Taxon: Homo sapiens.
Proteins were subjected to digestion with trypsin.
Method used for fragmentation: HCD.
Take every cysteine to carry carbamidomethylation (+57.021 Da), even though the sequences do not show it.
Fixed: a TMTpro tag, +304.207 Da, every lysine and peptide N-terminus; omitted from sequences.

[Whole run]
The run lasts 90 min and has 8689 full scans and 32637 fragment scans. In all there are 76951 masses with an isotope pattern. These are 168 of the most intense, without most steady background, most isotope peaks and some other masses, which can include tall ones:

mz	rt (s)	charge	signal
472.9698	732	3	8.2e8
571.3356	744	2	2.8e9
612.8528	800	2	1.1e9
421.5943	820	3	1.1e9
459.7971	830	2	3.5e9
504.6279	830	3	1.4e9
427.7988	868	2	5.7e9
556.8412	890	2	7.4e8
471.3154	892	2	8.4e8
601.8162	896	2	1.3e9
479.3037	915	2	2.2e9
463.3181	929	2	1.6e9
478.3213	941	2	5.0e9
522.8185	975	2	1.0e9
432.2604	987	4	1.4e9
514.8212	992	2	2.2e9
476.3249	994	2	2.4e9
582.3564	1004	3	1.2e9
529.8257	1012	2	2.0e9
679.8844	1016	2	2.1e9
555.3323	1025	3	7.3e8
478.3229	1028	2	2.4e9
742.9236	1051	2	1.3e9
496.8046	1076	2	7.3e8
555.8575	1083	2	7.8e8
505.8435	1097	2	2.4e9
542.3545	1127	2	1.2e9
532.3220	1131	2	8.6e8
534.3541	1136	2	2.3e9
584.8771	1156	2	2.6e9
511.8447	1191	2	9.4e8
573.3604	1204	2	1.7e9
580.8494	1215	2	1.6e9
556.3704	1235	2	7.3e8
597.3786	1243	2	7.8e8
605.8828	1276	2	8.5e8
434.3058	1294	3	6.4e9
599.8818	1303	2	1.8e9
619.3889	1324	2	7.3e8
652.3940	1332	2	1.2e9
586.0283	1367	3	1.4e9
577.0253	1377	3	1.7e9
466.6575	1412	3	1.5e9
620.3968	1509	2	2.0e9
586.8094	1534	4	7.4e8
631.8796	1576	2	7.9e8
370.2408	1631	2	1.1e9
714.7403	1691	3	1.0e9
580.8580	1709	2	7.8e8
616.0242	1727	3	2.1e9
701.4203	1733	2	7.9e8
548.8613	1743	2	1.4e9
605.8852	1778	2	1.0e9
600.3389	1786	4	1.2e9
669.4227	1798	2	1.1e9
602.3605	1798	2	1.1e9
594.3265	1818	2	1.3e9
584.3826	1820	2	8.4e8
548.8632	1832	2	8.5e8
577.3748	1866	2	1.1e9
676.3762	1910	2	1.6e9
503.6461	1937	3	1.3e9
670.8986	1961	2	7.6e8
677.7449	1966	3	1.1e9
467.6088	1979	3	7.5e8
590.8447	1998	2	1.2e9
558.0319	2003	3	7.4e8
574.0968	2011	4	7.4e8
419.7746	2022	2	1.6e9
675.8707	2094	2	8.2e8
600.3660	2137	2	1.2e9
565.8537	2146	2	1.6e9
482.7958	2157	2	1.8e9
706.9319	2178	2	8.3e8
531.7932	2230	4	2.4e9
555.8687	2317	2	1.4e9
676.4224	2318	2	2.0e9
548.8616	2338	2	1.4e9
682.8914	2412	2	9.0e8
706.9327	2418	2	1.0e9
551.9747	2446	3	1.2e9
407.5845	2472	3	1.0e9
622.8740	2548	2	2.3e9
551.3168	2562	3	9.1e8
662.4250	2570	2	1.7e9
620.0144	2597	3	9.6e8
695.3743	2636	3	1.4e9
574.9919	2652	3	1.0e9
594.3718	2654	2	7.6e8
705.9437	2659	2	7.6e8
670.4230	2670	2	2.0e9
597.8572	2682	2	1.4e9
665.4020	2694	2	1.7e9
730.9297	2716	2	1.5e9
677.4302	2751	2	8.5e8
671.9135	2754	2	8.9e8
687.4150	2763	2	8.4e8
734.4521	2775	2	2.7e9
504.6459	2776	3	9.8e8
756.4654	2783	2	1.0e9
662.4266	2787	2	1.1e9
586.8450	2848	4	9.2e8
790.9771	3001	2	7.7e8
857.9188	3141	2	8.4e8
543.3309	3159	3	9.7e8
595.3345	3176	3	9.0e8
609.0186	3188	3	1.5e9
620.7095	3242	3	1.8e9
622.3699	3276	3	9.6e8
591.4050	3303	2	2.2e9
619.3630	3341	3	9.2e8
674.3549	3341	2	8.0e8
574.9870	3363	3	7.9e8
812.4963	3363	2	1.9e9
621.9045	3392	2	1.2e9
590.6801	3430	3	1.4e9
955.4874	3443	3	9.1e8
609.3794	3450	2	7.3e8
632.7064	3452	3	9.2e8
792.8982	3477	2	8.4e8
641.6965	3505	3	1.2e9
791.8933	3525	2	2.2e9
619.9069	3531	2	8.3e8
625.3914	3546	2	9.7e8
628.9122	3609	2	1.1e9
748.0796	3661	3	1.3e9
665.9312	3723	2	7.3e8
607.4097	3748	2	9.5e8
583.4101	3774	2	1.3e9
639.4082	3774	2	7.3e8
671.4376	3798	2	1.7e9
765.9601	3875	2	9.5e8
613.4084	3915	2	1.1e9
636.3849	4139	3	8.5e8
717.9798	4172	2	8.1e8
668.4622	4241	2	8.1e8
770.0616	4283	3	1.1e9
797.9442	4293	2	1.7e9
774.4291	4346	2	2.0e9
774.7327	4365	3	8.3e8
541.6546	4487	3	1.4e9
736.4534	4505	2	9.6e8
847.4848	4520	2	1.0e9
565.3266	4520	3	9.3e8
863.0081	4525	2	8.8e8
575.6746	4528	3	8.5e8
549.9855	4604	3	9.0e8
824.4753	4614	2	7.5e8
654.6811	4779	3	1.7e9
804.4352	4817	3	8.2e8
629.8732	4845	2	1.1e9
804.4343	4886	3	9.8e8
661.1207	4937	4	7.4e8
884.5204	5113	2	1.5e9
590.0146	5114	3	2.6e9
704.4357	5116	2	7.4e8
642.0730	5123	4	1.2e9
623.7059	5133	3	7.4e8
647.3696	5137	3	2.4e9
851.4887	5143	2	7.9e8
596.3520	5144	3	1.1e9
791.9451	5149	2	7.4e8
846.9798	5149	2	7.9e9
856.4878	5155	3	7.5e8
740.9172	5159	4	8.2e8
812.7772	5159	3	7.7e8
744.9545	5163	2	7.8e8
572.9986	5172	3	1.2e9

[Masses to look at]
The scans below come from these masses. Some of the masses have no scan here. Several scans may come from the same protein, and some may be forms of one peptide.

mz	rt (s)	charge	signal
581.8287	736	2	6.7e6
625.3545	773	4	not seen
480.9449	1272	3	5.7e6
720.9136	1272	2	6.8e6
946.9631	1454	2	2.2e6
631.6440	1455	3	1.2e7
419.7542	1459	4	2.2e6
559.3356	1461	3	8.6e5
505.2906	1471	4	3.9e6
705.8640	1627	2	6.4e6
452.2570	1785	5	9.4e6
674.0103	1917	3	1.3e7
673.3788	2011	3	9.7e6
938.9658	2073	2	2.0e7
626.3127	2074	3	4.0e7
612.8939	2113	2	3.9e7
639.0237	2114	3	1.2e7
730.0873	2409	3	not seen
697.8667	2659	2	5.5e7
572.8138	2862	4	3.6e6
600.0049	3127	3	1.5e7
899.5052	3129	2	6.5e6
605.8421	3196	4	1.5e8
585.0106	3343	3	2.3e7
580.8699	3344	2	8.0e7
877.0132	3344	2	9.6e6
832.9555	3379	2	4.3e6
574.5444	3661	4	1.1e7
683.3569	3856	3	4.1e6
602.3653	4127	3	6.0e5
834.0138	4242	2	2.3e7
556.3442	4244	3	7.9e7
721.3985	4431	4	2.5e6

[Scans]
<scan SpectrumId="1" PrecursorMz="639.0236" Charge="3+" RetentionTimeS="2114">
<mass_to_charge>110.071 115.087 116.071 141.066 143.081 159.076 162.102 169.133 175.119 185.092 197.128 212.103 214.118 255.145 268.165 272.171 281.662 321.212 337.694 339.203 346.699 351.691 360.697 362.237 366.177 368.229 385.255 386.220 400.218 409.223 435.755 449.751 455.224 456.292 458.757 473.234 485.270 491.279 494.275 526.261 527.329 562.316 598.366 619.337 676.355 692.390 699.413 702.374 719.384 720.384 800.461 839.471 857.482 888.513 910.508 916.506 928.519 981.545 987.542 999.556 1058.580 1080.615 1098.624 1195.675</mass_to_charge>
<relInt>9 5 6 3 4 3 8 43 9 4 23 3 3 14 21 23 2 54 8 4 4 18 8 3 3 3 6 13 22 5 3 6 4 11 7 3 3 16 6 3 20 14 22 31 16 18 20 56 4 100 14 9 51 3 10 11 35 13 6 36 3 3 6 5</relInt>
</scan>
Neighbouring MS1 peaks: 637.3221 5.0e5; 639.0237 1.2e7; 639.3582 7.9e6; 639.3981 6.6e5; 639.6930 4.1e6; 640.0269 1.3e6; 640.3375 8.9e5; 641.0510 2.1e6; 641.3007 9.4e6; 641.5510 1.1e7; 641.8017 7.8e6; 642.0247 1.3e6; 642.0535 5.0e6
Annotation:
175.119  y1 +R
272.171  y2 +P
385.255  y3 +I
456.292  y4 +A
527.329  y5 +A
598.366  y6 +A
699.413  y7 +T
800.461  y8 +T
857.482  y9 +G
928.519  y10 +A
999.556  y11 +A
1098.624  y12 +V
1195.675  y13 +P
362.237  b1 +G
491.279  b2 +E
562.316  b3 +A
619.337  b4 +G
720.384  b5 +T
916.506  b7 +PV
987.542  b8 +A
1058.580  b9 +A
255.145  y2-NH3
368.229  y3-NH3
839.471  y9-H2O
910.508  y10-H2O
981.545  y11-H2O
1080.615  y12-H2O
702.374  b5-H2O
692.390  a5
888.513  a7
115.087  AA-CO internal
141.066  GT-H2O internal
143.081  AA internal
159.076  GT internal
169.133  PV-CO internal
197.128  PV internal
214.118  AAA internal
268.165  PVA internal
339.203  PVAA internal
Interpretation: GEAGTPVAAGTTAAAIPR, 99%
From: Numb-like protein (NUMBL, Q9Y6R0)

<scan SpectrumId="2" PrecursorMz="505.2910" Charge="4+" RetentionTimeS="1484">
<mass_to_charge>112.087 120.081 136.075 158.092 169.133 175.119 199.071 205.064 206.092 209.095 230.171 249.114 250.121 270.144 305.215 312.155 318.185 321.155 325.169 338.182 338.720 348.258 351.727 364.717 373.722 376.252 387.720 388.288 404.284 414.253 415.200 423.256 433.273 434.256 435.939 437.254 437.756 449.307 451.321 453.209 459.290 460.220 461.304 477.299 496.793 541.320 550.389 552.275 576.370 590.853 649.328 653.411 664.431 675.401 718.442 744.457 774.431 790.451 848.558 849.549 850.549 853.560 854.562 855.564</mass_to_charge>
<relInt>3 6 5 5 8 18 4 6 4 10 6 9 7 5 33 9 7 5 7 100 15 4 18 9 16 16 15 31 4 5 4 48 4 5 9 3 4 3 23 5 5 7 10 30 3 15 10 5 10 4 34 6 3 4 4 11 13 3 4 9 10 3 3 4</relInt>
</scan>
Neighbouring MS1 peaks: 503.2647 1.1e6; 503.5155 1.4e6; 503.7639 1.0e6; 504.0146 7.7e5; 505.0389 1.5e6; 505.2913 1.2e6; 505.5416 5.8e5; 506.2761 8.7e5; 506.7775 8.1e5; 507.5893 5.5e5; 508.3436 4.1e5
Annotation:
175.119  y1 +R
338.182  y2 +Y
453.209  y3 +D
552.275  y4 +V
649.328  y5 +P
325.169  y5^2+
541.320  y6^2+ +K
590.853  y7^2+ +V
376.252  b1 +A
477.299  b2 +T
576.370  b3 +V
158.092  y1-NH3
321.155  y2-NH3
459.290  b2-H2O
774.431  b5-CH4SO
348.258  a1
449.307  a2
312.155  PVD internal
744.457  DVKP internal
112.087  imm. R-NH3
136.075  imm. Y
305.215  intact tag
Interpretation: ATVM(+15.99)DVKPVDYR, 90%
From: Replication protein A 70 kDa DNA-binding subunit (RPA1, P27694)

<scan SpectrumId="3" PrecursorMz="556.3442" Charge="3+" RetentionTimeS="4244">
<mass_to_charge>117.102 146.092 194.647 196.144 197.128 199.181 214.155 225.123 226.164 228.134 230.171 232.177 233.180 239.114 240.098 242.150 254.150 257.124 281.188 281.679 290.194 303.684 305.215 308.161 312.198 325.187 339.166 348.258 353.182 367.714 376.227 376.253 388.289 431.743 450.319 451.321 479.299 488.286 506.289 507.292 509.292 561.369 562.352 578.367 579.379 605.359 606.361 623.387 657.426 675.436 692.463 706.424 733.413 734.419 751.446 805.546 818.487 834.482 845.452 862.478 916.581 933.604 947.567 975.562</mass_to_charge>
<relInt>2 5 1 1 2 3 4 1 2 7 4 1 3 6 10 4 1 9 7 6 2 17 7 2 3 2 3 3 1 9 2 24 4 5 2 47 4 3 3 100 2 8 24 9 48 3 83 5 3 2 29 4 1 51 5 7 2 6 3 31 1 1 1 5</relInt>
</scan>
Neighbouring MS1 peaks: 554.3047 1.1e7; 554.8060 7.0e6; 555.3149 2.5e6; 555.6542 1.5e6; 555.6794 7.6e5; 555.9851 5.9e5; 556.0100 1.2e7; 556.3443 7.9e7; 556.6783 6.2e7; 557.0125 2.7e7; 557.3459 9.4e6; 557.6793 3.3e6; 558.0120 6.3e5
Annotation:
451.321  y1 +K
226.164  y1^2+
579.379  y2 +Q
290.194  y2^2+
692.463  y3 +L
805.546  y4 +L
933.604  y5 +Q
376.253  b1 +A
507.292  b2 +M
606.361  b3 +V
734.419  b4 +Q
862.478  b5 +Q
975.562  b6 +L
561.369  y2-H2O
562.352  y2-NH3
281.679  y2-NH3^2+
675.436  y3-NH3
916.581  y5-NH3
845.452  b5-NH3
348.258  a1
479.299  a2
578.367  a3
706.424  a4
834.482  a5
947.567  a6
214.155  QL-CO internal
228.134  VQ internal
242.150  QL internal
257.124  QQ internal
305.215  intact tag
Interpretation: AMVQQLLQK, 99%
From: Probable ATP-dependent RNA helicase DDX10 (DDX10, Q13206)

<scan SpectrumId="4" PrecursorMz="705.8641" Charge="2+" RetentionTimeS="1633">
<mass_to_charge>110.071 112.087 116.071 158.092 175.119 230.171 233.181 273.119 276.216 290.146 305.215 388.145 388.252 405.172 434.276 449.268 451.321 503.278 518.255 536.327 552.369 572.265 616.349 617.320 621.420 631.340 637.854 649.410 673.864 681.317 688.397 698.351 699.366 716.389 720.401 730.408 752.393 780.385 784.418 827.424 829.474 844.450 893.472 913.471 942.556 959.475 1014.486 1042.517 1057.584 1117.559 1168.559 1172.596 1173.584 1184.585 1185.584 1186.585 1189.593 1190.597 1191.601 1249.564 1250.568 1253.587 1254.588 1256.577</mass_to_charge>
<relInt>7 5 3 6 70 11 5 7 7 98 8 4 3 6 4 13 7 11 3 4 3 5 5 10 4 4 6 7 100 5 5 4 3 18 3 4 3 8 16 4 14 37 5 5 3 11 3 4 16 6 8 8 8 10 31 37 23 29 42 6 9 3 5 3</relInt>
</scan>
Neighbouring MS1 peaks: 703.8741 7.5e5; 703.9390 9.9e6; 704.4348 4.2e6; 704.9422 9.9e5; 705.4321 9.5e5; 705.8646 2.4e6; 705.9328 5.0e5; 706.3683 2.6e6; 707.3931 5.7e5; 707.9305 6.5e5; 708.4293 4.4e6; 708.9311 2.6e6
Annotation:
175.119  y1 +R
290.146  y2 +D
405.172  y3 +D
518.255  y4 +I
631.340  y5 +L
730.408  y6 +V
844.450  y7 +N
959.475  y8 +D
681.317  b3 +M(+15.99)DN
780.385  b4 +V
893.472  b5 +L
158.092  y1-NH3
273.119  y2-NH3
388.145  y3-NH3
827.424  y7-NH3
503.278  b2-CH4SO
617.320  b3-CH4SO
716.389  b4-CH4SO
829.474  b5-CH4SO
942.556  b6-CH4SO
1057.584  b7-CH4SO
752.393  a4
673.864  prec-CH4SO^2+
112.087  imm. R-NH3
305.215  intact tag
Interpretation: M(+15.99)DNVLIDDR, 99%
From: Peptidyl-prolyl cis-trans isomerase-like 4 (PPIL4, Q8WUA2)

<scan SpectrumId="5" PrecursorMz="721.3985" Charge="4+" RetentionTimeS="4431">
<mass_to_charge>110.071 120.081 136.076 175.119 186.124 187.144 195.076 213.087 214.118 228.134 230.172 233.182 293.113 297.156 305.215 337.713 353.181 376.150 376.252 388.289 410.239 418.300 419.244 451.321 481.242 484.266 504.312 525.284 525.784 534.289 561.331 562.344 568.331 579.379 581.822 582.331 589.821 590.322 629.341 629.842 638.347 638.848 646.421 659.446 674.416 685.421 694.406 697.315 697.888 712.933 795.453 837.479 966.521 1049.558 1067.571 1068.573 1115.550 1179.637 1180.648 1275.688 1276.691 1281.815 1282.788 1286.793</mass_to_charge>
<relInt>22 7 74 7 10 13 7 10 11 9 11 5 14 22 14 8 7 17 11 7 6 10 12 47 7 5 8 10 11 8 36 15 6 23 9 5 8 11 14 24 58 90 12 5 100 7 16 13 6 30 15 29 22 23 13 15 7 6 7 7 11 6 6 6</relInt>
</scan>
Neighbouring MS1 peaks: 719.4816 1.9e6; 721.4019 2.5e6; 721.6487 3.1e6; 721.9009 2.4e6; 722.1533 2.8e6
Annotation:
451.321  y1 +K
579.379  y2 +Q
694.406  y3 +D
795.453  y4 +T
589.821  y8^2+
1275.688  y9 +P
638.347  y9^2+
376.252  b1 +A
504.312  b2 +Q
561.331  b3 +G
674.416  b4 +L
837.479  b5 +Y
966.521  b6 +E
1067.571  b7 +T
1180.648  b8 +I
629.341  y9-H2O^2+
1049.558  b7-H2O
1276.691  b9-H2O
646.421  a4
186.124  NV-CO internal
214.118  NV internal
228.134  IN internal
293.113  YE internal
353.181  PPGT internal
481.242  PPGTQ internal
136.076  imm. Y
305.215  intact tag
590.322  y8^2+ M+1
638.848  y9^2+ M+1
1068.573  b7 M+1
Interpretation: AQGLYETINVTIPPGTQTDQK, 99%
From: DnaJ homolog subfamily A member 3, mitochondrial (DNAJA3, Q96EY1)

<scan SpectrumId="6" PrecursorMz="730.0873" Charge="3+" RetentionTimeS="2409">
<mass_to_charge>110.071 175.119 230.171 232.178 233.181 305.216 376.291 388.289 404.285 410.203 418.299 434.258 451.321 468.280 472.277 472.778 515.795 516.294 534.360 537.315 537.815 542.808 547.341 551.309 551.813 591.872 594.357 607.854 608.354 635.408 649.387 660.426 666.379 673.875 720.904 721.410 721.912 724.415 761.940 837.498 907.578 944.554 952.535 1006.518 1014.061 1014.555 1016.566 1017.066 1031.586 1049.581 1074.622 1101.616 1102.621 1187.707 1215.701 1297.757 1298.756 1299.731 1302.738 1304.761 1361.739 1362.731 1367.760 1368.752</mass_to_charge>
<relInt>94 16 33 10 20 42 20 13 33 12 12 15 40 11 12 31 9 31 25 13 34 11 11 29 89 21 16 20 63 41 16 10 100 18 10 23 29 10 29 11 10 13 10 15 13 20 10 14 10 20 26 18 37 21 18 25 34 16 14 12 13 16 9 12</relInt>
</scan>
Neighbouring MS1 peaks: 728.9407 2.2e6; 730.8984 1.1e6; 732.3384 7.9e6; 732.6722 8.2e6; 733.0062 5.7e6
Annotation:
451.321  y1 +K
635.408  y3 +PS
534.360  y4^2+ +K
591.872  y5^2+ +D
1297.757  y6 +N(+0.98)
649.387  y6^2+
761.940  y8^2+ +PQ
404.285  b1 +V
666.379  b3 +FD
1006.518  b6 +PQN(+0.98)
376.291  a1
724.415  prec-NH3^3+
305.216  intact tag
1298.756  y6 M+1
Interpretation: VFDPQN(+0.98)DKPSK, 98%
From: Actin-related protein 2/3 complex subunit 3 (ARPC3, O15145)

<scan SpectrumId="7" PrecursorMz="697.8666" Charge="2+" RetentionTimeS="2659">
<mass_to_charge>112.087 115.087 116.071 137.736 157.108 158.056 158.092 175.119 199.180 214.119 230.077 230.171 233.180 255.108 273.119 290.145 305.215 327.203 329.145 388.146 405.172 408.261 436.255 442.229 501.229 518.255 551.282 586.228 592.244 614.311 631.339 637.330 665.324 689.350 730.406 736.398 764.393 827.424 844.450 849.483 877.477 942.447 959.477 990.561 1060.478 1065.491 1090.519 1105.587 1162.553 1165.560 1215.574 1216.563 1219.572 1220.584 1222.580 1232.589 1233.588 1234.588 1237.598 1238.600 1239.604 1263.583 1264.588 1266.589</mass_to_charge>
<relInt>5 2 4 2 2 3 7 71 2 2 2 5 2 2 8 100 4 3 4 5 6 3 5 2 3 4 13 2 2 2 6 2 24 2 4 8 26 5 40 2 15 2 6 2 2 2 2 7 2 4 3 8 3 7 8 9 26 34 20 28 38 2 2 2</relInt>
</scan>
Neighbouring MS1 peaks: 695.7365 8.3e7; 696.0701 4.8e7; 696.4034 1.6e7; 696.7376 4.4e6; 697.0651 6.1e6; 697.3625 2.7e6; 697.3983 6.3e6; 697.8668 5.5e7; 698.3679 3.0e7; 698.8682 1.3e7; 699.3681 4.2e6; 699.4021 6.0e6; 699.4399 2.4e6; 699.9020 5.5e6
Compared with scan 4, the neutral mass is about 16.00 Da lighter. Recurring here: scan 4's y1, y2, y3, y4, y5, y6, y7 and y8. Moved by the same mass: scan 4's b3 to 665.324, b4 to 764.393, b5 to 877.477.
Annotation:
175.119  y1 +R
290.145  y2 +D
405.172  y3 +D
518.255  y4 +I
631.339  y5 +L
730.406  y6 +V
844.450  y7 +N
959.477  y8 +D
436.255  b1 +M
551.282  b2 +D
665.324  b3 +N
764.393  b4 +V
877.477  b5 +L
990.561  b6 +I
1105.587  b7 +D
157.108  y1-H2O
158.092  y1-NH3
273.119  y2-NH3
388.146  y3-NH3
501.229  y4-NH3
614.311  y5-NH3
827.424  y7-NH3
942.447  y8-NH3
408.261  a1
637.330  a3
736.398  a4
849.483  a5
689.350  prec-NH3^2+
214.119  NV internal
230.077  DN internal
327.203  NVL internal
329.145  DNV internal
442.229  DNVL internal
112.087  imm. R-NH3
305.215  intact tag
Interpretation: MDNVLIDDR, 99%
From: Peptidyl-prolyl cis-trans isomerase-like 4 (PPIL4, Q8WUA2)

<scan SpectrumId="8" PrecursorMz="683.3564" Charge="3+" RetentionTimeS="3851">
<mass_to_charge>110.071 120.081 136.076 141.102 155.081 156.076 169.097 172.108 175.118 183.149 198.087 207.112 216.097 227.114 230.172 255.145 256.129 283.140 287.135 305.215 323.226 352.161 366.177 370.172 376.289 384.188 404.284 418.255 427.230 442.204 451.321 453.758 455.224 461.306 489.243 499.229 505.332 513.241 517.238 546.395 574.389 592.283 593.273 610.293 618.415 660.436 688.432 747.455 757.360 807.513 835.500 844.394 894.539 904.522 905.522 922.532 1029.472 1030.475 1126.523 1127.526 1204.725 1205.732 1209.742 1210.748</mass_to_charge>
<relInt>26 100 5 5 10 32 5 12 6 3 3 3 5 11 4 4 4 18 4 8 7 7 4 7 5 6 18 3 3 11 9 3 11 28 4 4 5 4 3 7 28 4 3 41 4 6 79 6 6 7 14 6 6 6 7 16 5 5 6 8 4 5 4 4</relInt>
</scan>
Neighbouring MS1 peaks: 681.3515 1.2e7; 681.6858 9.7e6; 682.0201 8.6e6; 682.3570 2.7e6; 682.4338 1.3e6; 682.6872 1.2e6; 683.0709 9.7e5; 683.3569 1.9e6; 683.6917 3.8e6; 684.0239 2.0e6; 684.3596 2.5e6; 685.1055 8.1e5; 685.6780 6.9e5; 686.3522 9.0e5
Annotation:
156.076  y1 +H
227.114  y2 +A
442.204  y4 +SQ
513.241  y5 +A
610.293  y6 +P
757.360  y7 +F
844.394  y8 +S
1029.472  y10 +GQ
1126.523  y11 +P
404.284  b1 +V
461.306  b2 +G
574.389  b3 +L
688.432  b4 +N
835.500  b5 +F
922.532  b6 +S
592.283  y6-H2O
593.273  y6-NH3
904.522  b6-H2O
376.289  a1
546.395  a3
660.436  a4
894.539  a6
141.102  PA-CO internal
155.081  PG internal
169.097  PA internal
198.087  QS-H2O internal
216.097  QS internal
256.129  PAS internal
283.140  PGQ internal
287.135  ASQ internal
370.172  SPGQ internal
384.188  PASQ internal
455.224  PASQA internal
517.238  PGQSF internal
110.071  imm. H
120.081  imm. F
305.215  intact tag
905.522  b6-H2O M+1
1030.475  y10 M+1
Interpretation: VGLNFSPGQSFPASQAH, 99%
From: Alpha-2-macroglobulin (A2M, Q7SIH1, Bos taurus), a common contaminant

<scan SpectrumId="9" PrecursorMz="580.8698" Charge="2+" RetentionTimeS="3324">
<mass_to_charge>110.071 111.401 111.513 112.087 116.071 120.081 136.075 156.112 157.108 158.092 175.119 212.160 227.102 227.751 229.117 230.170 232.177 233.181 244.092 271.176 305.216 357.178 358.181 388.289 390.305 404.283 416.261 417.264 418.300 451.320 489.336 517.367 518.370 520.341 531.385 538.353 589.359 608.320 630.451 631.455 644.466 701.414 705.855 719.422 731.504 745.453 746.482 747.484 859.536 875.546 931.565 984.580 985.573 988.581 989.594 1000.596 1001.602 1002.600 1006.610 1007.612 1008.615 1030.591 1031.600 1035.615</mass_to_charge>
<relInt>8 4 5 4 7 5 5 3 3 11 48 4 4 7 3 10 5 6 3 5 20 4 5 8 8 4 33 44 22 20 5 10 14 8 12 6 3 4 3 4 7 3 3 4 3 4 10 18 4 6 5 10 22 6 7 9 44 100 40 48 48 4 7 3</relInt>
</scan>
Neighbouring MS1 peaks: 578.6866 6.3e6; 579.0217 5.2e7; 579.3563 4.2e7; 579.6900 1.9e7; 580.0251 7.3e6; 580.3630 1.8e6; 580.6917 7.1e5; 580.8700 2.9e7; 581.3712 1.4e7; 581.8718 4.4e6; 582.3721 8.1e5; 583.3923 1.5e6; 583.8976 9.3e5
Annotation: no assignments
Interpretation: none found

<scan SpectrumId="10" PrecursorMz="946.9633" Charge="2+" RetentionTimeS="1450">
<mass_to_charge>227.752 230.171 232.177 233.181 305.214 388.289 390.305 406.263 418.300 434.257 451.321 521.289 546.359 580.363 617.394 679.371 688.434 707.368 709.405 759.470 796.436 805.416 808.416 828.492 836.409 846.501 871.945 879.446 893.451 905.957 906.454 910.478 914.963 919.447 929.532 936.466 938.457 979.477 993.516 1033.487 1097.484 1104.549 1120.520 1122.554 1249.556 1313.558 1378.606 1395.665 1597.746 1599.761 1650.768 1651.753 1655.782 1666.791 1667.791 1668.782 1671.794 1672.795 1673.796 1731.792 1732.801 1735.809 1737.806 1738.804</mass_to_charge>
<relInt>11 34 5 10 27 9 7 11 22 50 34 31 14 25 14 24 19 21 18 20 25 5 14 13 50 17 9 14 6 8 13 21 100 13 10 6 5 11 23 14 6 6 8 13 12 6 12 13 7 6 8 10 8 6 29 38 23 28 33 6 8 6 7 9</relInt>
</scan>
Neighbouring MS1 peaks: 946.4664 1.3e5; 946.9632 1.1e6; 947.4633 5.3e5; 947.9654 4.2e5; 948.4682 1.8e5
Annotation:
451.321  y1 +K
580.363  y2 +E
709.405  y3 +E
796.436  y4 +S
910.478  y5 +N
434.257  b1 +E
521.289  b2 +S
707.368  b3 +W
836.409  b4 +E
1097.484  b6 +M(+15.99)N
1313.558  b8 +SE
893.451  y5-NH3
993.516  y6-CH4SO
1122.554  y7-CH4SO
1395.665  y9-CH4SO
919.447  b5-CH4SO
1033.487  b6-CH4SO
1120.520  b7-CH4SO
1378.606  b9-CH4SO
406.263  a1
679.371  a3
808.416  a4
914.963  prec-CH4SO^2+
938.457  prec-NH3^2+
305.214  intact tag
Interpretation: ESWEM(+15.99)NSEEK, 99%
From: Peptidyl-prolyl cis-trans isomerase FKBP4 (FKBP4, Q02790)

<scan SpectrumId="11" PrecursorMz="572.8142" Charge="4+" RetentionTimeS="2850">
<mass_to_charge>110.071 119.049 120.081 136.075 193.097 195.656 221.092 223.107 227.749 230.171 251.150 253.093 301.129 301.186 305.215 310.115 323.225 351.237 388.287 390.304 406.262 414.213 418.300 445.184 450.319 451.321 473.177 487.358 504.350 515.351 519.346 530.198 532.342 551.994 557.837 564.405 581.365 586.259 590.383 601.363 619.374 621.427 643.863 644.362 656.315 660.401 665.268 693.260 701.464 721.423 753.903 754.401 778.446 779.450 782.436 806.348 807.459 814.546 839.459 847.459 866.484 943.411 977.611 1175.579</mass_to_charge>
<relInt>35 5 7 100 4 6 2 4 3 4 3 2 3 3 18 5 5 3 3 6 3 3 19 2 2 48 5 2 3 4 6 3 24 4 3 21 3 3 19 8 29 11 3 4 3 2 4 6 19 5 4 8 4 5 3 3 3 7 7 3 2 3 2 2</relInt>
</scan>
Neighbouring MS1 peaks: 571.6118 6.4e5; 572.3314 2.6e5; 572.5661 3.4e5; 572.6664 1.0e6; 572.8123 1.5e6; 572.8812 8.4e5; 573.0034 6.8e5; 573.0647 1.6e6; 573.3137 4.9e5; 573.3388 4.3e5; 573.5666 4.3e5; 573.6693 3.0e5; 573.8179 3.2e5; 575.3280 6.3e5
Annotation:
451.321  y1 +K
564.405  y2 +I
701.464  y3 +H
351.237  y3^2+
814.546  y4 +I
977.611  y5 +Y
557.837  y6^2+ +H
643.863  y8^2+ +GD
753.903  y10^2+ +GY
418.300  b1 +I
532.342  b2 +N
619.374  b3 +S
782.436  b4 +Y
839.459  b5 +G
656.315  b9^2+
601.363  b3-H2O
390.304  a1
504.350  a2
193.097  YG-CO internal
221.092  YG internal
251.150  IH internal
253.093  DH internal
301.129  HY internal
310.115  GDH internal
414.213  HYI internal
473.177  YGDH internal
110.071  imm. H
136.075  imm. Y
305.215  intact tag
644.362  y8^2+ M+1
754.401  y10^2+ M+1
Interpretation: INSYGYGDHYIHIK, 99%
From: DnaJ homolog subfamily A member 3, mitochondrial (DNAJA3, Q96EY1)

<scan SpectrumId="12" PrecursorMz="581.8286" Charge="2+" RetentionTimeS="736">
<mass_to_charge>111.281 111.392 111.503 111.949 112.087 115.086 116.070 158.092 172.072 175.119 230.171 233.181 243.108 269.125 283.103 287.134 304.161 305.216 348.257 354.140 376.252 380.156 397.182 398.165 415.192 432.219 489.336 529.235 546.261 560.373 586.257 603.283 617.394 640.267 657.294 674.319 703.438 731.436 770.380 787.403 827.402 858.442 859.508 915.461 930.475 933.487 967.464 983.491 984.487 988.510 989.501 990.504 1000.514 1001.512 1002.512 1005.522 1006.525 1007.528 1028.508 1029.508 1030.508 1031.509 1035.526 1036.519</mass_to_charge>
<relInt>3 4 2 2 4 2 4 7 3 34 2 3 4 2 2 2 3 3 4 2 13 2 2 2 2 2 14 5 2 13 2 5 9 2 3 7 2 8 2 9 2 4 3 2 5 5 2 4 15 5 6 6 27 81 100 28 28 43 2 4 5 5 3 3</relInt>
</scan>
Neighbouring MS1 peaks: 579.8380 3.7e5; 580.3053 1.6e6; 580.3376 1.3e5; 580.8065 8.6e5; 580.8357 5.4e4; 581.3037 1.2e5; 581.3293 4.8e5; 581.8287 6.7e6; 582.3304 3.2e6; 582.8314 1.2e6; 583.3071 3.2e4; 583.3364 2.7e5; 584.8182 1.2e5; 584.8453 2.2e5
Annotation:
175.119  y1 +R
304.161  y2 +E
432.219  y3 +Q
546.261  y4 +N
603.283  y5 +G
674.319  y6 +A
787.403  y7 +L
376.252  b1 +A
489.336  b2 +L
560.373  b3 +A
617.394  b4 +G
731.436  b5 +N
158.092  y1-NH3
287.134  y2-NH3
415.192  y3-NH3
529.235  y4-NH3
586.257  y5-NH3
657.294  y6-NH3
770.380  y7-NH3
348.257  a1
703.438  a5
243.108  AGN internal
112.087  imm. R-NH3
305.216  intact tag
Interpretation: ALAGNQER, 99%
From: Alpha-2-macroglobulin (A2M, Q7SIH1, Bos taurus), a common contaminant

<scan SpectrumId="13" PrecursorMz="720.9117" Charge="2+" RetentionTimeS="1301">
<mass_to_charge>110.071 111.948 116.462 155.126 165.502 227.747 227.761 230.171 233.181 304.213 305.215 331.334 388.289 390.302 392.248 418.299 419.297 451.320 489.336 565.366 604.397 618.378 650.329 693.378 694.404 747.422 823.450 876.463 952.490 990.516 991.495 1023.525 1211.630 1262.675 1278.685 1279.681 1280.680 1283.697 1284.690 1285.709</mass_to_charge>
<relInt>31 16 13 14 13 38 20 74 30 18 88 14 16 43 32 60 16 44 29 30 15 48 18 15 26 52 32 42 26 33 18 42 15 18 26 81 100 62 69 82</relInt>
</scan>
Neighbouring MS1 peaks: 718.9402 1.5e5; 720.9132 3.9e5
Annotation:
451.320  y1 +K
565.366  y2 +N
694.404  y3 +E
823.450  y4 +E
952.490  y5 +E
1023.525  y6 +A
418.299  b1 +L
489.336  b2 +A
618.378  b3 +E
747.422  b4 +E
876.463  b5 +E
990.516  b6 +N
390.302  a1
305.215  intact tag
Interpretation: LAEEENK, 99%
From: Peptidyl-prolyl cis-trans isomerase FKBP4 (FKBP4, Q02790)

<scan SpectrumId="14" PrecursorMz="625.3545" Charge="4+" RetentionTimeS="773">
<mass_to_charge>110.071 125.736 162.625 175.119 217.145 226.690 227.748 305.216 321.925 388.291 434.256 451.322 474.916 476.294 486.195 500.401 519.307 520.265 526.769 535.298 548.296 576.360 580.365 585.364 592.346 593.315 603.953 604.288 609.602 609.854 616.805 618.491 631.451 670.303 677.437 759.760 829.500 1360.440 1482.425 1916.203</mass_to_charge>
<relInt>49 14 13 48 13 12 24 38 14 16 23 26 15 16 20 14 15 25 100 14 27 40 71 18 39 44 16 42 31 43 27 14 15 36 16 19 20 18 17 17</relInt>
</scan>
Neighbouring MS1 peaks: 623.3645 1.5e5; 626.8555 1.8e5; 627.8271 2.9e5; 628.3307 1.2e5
Annotation: no assignments
Interpretation: not identified

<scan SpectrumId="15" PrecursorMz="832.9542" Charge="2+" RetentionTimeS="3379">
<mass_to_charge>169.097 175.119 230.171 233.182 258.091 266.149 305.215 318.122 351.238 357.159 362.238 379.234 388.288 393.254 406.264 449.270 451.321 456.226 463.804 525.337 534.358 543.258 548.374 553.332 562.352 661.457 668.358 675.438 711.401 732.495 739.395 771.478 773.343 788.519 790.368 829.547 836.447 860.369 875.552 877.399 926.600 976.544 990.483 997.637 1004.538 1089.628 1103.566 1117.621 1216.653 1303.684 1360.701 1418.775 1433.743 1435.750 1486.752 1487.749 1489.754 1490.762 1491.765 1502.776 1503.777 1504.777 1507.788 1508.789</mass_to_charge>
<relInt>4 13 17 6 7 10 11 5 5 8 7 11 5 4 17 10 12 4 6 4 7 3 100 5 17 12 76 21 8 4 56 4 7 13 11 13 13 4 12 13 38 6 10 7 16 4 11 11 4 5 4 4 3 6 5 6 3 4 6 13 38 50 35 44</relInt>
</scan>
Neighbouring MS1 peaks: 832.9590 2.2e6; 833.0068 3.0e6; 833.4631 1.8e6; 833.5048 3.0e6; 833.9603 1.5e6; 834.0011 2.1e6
Annotation:
175.119  y1 +R
790.368  y6
877.399  y7 +S
990.483  y8 +I
1103.566  y9 +I
1216.653  y10 +I
1303.684  y11 +S
362.238  b1 +G
449.270  b2 +S
562.352  b3 +I
675.438  b4 +I
788.519  b5 +I
875.552  b6 +S
318.122  y2-NH3
773.343  y6-NH3
860.369  y7-NH3
534.358  a3
305.215  intact tag
Interpretation: GSIIISPCVVCR, 90%
From: DnaJ homolog subfamily A member 3, mitochondrial (DNAJA3, Q96EY1)

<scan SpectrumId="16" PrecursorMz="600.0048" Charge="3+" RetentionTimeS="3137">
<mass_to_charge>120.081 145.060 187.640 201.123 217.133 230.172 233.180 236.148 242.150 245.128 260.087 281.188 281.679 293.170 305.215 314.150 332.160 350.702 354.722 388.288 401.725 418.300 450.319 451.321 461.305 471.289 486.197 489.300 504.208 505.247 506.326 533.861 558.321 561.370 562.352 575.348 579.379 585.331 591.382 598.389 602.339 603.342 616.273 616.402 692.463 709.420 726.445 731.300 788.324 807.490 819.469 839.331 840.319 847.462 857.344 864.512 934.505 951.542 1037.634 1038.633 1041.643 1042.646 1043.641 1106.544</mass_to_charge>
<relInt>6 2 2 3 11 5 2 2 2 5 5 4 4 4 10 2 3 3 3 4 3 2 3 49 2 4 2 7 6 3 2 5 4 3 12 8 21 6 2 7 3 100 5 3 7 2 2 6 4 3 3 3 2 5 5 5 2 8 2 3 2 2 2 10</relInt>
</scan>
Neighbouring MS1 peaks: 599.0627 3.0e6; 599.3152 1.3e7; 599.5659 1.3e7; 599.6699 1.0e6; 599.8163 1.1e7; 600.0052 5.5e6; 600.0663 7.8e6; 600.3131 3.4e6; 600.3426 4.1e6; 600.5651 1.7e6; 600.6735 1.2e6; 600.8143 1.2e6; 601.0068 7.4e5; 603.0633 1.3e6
Annotation:
451.321  y1 +K
579.379  y2 +Q
692.463  y3 +L
807.490  y4 +D
864.512  y5 +G
951.542  y6 +S
489.300  b2 +PS
603.342  b3 +N
847.462  b5 +PF
934.505  b6 +S
1106.544  b8 +GD
561.370  y2-H2O
562.352  y2-NH3
281.679  y2-NH3^2+
471.289  b2-H2O
585.331  b3-H2O
461.305  a2
575.348  a3
819.469  a5
145.060  SG internal
217.133  PF-CO internal
242.150  LQ internal
245.128  PF internal
260.087  SGD internal
314.150  PFS-H2O internal
332.160  PFS internal
504.208  PFSGD internal
120.081  imm. F
305.215  intact tag
Interpretation: PSNPFSGDLQK, 99%
From: Numb-like protein (NUMBL, Q9Y6R0)

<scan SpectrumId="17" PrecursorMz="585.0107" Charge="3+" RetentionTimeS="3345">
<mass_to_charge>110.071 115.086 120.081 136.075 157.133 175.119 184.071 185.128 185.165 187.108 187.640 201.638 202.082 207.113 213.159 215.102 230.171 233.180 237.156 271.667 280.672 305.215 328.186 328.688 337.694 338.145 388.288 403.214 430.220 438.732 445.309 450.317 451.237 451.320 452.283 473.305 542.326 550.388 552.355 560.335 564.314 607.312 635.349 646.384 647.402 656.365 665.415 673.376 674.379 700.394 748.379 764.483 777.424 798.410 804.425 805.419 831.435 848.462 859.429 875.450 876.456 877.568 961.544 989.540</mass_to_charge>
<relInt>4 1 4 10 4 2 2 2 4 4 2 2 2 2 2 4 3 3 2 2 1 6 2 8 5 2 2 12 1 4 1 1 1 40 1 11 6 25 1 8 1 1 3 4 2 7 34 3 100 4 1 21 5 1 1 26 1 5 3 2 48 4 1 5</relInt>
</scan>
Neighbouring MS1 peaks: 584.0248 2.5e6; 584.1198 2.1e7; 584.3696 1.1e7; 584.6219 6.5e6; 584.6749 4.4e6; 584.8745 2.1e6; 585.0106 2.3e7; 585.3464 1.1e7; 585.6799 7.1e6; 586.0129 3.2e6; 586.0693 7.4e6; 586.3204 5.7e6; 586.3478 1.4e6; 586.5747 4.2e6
Annotation:
451.320  y1 +K
550.388  y2 +V
665.415  y3 +D
764.483  y4 +V
877.568  y5 +I
473.305  b2 +PA
560.335  b3 +S
674.379  b4 +N
805.419  b5 +M
876.456  b6 +A
989.540  b7 +I
647.402  y3-H2O
542.326  b3-H2O
656.365  b4-H2O
859.429  b6-NH3
445.309  a2
646.384  a4
777.424  a5
848.462  a6
961.544  a7
157.133  AI-CO internal
184.071  SN-H2O internal
185.128  AI internal
185.165  IV-CO internal
187.108  VD-CO internal
202.082  SN internal
213.159  IV internal
215.102  VD internal
328.186  IVD internal
305.215  intact tag
Interpretation: PASNMAIVDVK, 99%
From: Alpha-2-macroglobulin (A2M, Q7SIH1, Bos taurus), a common contaminant

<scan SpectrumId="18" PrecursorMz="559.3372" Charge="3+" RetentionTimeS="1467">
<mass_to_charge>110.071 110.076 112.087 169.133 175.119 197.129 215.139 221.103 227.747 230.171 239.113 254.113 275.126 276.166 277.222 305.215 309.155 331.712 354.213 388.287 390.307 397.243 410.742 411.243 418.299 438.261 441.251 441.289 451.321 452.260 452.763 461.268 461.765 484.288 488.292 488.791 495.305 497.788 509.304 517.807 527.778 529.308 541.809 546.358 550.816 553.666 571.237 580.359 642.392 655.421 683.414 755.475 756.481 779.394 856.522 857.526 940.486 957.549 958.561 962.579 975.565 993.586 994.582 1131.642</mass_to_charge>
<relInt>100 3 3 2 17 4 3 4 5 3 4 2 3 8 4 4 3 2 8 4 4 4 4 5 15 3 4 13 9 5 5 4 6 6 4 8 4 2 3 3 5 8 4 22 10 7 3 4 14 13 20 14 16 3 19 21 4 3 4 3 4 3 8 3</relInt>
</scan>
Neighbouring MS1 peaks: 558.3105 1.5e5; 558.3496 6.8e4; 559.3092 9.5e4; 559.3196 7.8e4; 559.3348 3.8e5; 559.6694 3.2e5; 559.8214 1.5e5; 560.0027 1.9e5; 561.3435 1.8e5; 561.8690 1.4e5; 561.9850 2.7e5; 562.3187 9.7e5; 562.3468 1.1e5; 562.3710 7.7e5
Annotation:
175.119  y1 +R
529.308  y5
642.392  y6 +L
755.475  y7 +L
856.522  y8 +T
993.586  y9 +H
418.299  b1 +I
546.358  b2 +Q
683.414  b3 +H
410.742  b4^2+ +H
461.268  b5^2+ +T
517.807  b6^2+ +L
354.213  y3-NH3
441.251  y4-NH3
975.565  y9-H2O
488.292  y9-H2O^2+
452.260  b5-H2O^2+
390.307  a1
655.421  a3
553.666  prec-NH3^3+
169.133  PV-CO internal
197.129  PV internal
215.139  TL internal
221.103  HT-H2O internal
239.113  HT internal
275.126  HH internal
110.071  imm. H
112.087  imm. R-NH3
305.215  intact tag
452.763  b5-H2O^2+ M+1
857.526  y8 M+1
Interpretation: IQHHTLLASPVR, 99%
From: Alpha-2-macroglobulin (A2M, Q7SIH1, Bos taurus), a common contaminant

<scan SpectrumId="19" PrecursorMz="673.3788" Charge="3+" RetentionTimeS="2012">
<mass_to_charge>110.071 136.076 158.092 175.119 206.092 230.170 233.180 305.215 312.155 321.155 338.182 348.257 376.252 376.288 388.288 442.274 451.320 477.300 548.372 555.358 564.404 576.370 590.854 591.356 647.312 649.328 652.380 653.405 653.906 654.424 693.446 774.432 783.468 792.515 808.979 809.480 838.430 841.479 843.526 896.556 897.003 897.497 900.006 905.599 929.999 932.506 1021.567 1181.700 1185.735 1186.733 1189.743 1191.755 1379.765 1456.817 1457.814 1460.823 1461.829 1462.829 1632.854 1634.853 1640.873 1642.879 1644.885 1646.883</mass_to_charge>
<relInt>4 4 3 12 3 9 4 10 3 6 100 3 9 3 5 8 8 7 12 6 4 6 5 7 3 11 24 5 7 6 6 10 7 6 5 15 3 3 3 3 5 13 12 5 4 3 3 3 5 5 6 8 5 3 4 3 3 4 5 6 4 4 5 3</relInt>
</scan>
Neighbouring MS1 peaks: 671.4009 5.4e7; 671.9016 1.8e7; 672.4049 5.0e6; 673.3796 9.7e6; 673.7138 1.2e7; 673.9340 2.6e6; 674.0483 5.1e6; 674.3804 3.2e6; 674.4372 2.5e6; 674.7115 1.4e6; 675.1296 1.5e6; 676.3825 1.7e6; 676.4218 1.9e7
Same neutral mass as scan 2, at another charge, but 9 min later. Recurring here: scan 2's b1, b2, b3, y1, y2, y5 and y7^2+.
Annotation:
175.119  y1 +R
338.182  y2 +Y
649.328  y5 +PVD
590.854  y7^2+ +VK
1642.879  y11
376.252  b1 +A
477.300  b2 +T
576.370  b3 +V
838.430  b5 +M(+15.99)D
783.468  b9^2+
158.092  y1-NH3
321.155  y2-NH3
774.432  b5-CH4SO
348.257  a1
548.372  a3
312.155  PVD internal
136.076  imm. Y
305.215  intact tag
591.356  y7^2+ M+1
Interpretation: ATVM(+15.99)DVKPVDYR, 99%
From: Replication protein A 70 kDa DNA-binding subunit (RPA1, P27694)

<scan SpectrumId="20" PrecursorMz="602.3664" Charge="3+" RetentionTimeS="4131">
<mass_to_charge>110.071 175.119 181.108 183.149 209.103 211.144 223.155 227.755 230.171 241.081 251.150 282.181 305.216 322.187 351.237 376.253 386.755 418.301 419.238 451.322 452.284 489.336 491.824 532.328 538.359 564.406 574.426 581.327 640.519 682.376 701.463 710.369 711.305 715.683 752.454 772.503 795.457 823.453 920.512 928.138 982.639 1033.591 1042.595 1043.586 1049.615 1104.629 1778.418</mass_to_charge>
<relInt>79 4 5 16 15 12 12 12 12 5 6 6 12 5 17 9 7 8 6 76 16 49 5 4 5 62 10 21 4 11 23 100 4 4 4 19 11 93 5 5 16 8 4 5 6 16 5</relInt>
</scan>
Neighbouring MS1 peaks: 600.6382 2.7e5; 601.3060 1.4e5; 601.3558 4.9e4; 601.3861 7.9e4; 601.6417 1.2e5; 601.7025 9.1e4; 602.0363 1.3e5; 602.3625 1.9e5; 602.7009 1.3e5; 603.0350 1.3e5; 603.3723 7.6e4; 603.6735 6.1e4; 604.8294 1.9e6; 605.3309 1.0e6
Annotation:
451.322  y1 +K
564.406  y2 +I
701.463  y3 +H
351.237  y3^2+
772.503  y4 +A
386.755  y4^2+
982.639  y6 +PI
491.824  y6^2+
452.284  b1 +F
581.327  b2 +E
710.369  b3 +E
823.453  b4 +I
920.512  b5 +P
1033.591  b6 +I
1104.629  b7 +A
682.376  a3
795.457  a4
181.108  AH-CO internal
183.149  IP-CO internal
209.103  AH internal
211.144  IP internal
223.155  HI-CO internal
251.150  HI internal
282.181  PIA internal
322.187  IAH internal
419.238  PIAH internal
532.328  PIAHI internal
110.071  imm. H
305.216  intact tag
Interpretation: FEEIPIAHIK, 99%
From: Small ribosomal subunit protein uS11m (MRPS11, P82912)

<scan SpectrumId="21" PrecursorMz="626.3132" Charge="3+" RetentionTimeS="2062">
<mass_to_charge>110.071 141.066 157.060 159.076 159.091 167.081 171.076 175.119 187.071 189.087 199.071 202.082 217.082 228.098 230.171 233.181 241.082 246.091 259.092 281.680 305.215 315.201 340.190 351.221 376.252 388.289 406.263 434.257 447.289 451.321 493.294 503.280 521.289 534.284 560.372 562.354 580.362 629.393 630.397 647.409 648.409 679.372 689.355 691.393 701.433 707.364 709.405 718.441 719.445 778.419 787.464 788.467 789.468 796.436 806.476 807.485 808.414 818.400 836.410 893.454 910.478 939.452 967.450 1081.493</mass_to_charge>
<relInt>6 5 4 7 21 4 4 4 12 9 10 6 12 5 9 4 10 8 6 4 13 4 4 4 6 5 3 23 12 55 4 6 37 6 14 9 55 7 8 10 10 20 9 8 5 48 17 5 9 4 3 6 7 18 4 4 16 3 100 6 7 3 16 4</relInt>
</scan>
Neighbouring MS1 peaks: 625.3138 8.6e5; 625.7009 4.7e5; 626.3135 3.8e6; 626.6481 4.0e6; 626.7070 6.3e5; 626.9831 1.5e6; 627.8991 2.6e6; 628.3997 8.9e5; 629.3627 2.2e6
Against scan 10, the neutral mass is about 15.99 Da lighter. Shared peaks include scan 10's b2, b3, b4, y1, y2, y3, y4 and y5. Shifted by that mass: that scan's b6 to 1081.493.
Annotation:
451.321  y1 +K
580.362  y2 +E
709.405  y3 +E
796.436  y4 +S
910.478  y5 +N
434.257  b1 +E
521.289  b2 +S
707.364  b3 +W
836.410  b4 +E
967.450  b5 +M
1081.493  b6 +N
562.354  y2-H2O
281.680  y2-H2O^2+
691.393  y3-H2O
778.419  y4-H2O
893.454  y5-NH3
503.280  b2-H2O
689.355  b3-H2O
818.400  b4-H2O
406.263  a1
493.294  a2
679.372  a3
808.414  a4
939.452  a5
189.087  SE-CO internal
199.071  SE-H2O internal
202.082  NS internal
217.082  SE internal
241.082  EE-H2O internal
246.091  MN internal
259.092  EE internal
159.091  imm. W
305.215  intact tag
Interpretation: ESWEMNSEEK, 99%
From: Peptidyl-prolyl cis-trans isomerase FKBP4 (FKBP4, Q02790)

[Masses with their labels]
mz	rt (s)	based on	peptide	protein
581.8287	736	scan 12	ALAGNQER	A2M of Bos taurus, a contaminant
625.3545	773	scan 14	unknown	-
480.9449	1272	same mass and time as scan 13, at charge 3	LAEEENK	FKBP4
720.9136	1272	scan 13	LAEEENK	FKBP4
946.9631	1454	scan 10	ESWEM(+15.99)NSEEK	FKBP4
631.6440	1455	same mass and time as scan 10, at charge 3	ESWEM(+15.99)NSEEK	FKBP4
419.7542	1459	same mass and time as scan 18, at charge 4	IQHHTLLASPVR	A2M of Bos taurus, a contaminant
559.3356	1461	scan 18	IQHHTLLASPVR	A2M of Bos taurus, a contaminant
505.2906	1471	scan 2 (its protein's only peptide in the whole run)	ATVM(+15.99)DVKPVDYR	RPA1 (rests on one peptide)
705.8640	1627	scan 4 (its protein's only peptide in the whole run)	M(+15.99)DNVLIDDR	PPIL4 (rests on one peptide)
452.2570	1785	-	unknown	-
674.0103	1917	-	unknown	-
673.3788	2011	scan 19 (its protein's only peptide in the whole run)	ATVM(+15.99)DVKPVDYR	RPA1 (rests on one peptide)
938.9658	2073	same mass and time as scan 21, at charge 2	ESWEMNSEEK	FKBP4
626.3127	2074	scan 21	ESWEMNSEEK	FKBP4
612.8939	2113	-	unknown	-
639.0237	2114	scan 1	GEAGTPVAAGTTAAAIPR	NUMBL
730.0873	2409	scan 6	VFDPQN(+0.98)DKPSK	ARPC3
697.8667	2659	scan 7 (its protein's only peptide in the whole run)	MDNVLIDDR	PPIL4 (rests on one peptide)
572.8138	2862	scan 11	INSYGYGDHYIHIK	DNAJA3
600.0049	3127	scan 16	PSNPFSGDLQK	NUMBL
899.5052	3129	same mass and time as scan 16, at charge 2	PSNPFSGDLQK	NUMBL
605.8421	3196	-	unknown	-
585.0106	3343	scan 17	PASNMAIVDVK	A2M of Bos taurus, a contaminant
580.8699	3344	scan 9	unknown	-
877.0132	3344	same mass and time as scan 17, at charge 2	PASNMAIVDVK	A2M of Bos taurus, a contaminant
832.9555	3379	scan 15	GSIIISPCVVCR	DNAJA3
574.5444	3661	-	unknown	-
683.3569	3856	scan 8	VGLNFSPGQSFPASQAH	A2M of Bos taurus, a contaminant
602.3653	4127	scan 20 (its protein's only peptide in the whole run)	FEEIPIAHIK	MRPS11 (rests on one peptide)
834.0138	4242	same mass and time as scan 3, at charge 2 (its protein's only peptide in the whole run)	AMVQQLLQK	DDX10 (rests on one peptide)
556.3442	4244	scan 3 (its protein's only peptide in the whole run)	AMVQQLLQK	DDX10 (rests on one peptide)
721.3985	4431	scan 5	AQGLYETINVTIPPGTQTDQK	DNAJA3

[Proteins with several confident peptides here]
- Scans 1 and 16: 2 peptides of Numb-like protein (NUMBL, Q9Y6R0). These scans cover residues 275-292 and 593-603 of its 609 residues.
- Scans 5, 11 and 15: 3 peptides of DnaJ homolog subfamily A member 3, mitochondrial (DNAJA3, Q96EY1). These scans cover residues 282-293, 365-385 and 396-409 of its 480 residues.
- Scans 8, 12, 17 and 18: 4 peptides of Alpha-2-macroglobulin (A2M, Q7SIH1, Bos taurus), a common contaminant. These scans cover residues 568-584, 699-710, 1192-1199 and 1411-1421 of its 1510 residues.
- Scans 10, 13 and 21: 2 peptides of Peptidyl-prolyl cis-trans isomerase FKBP4 (FKBP4, Q02790). These scans cover residues 257-266 and 418-424 of its 459 residues.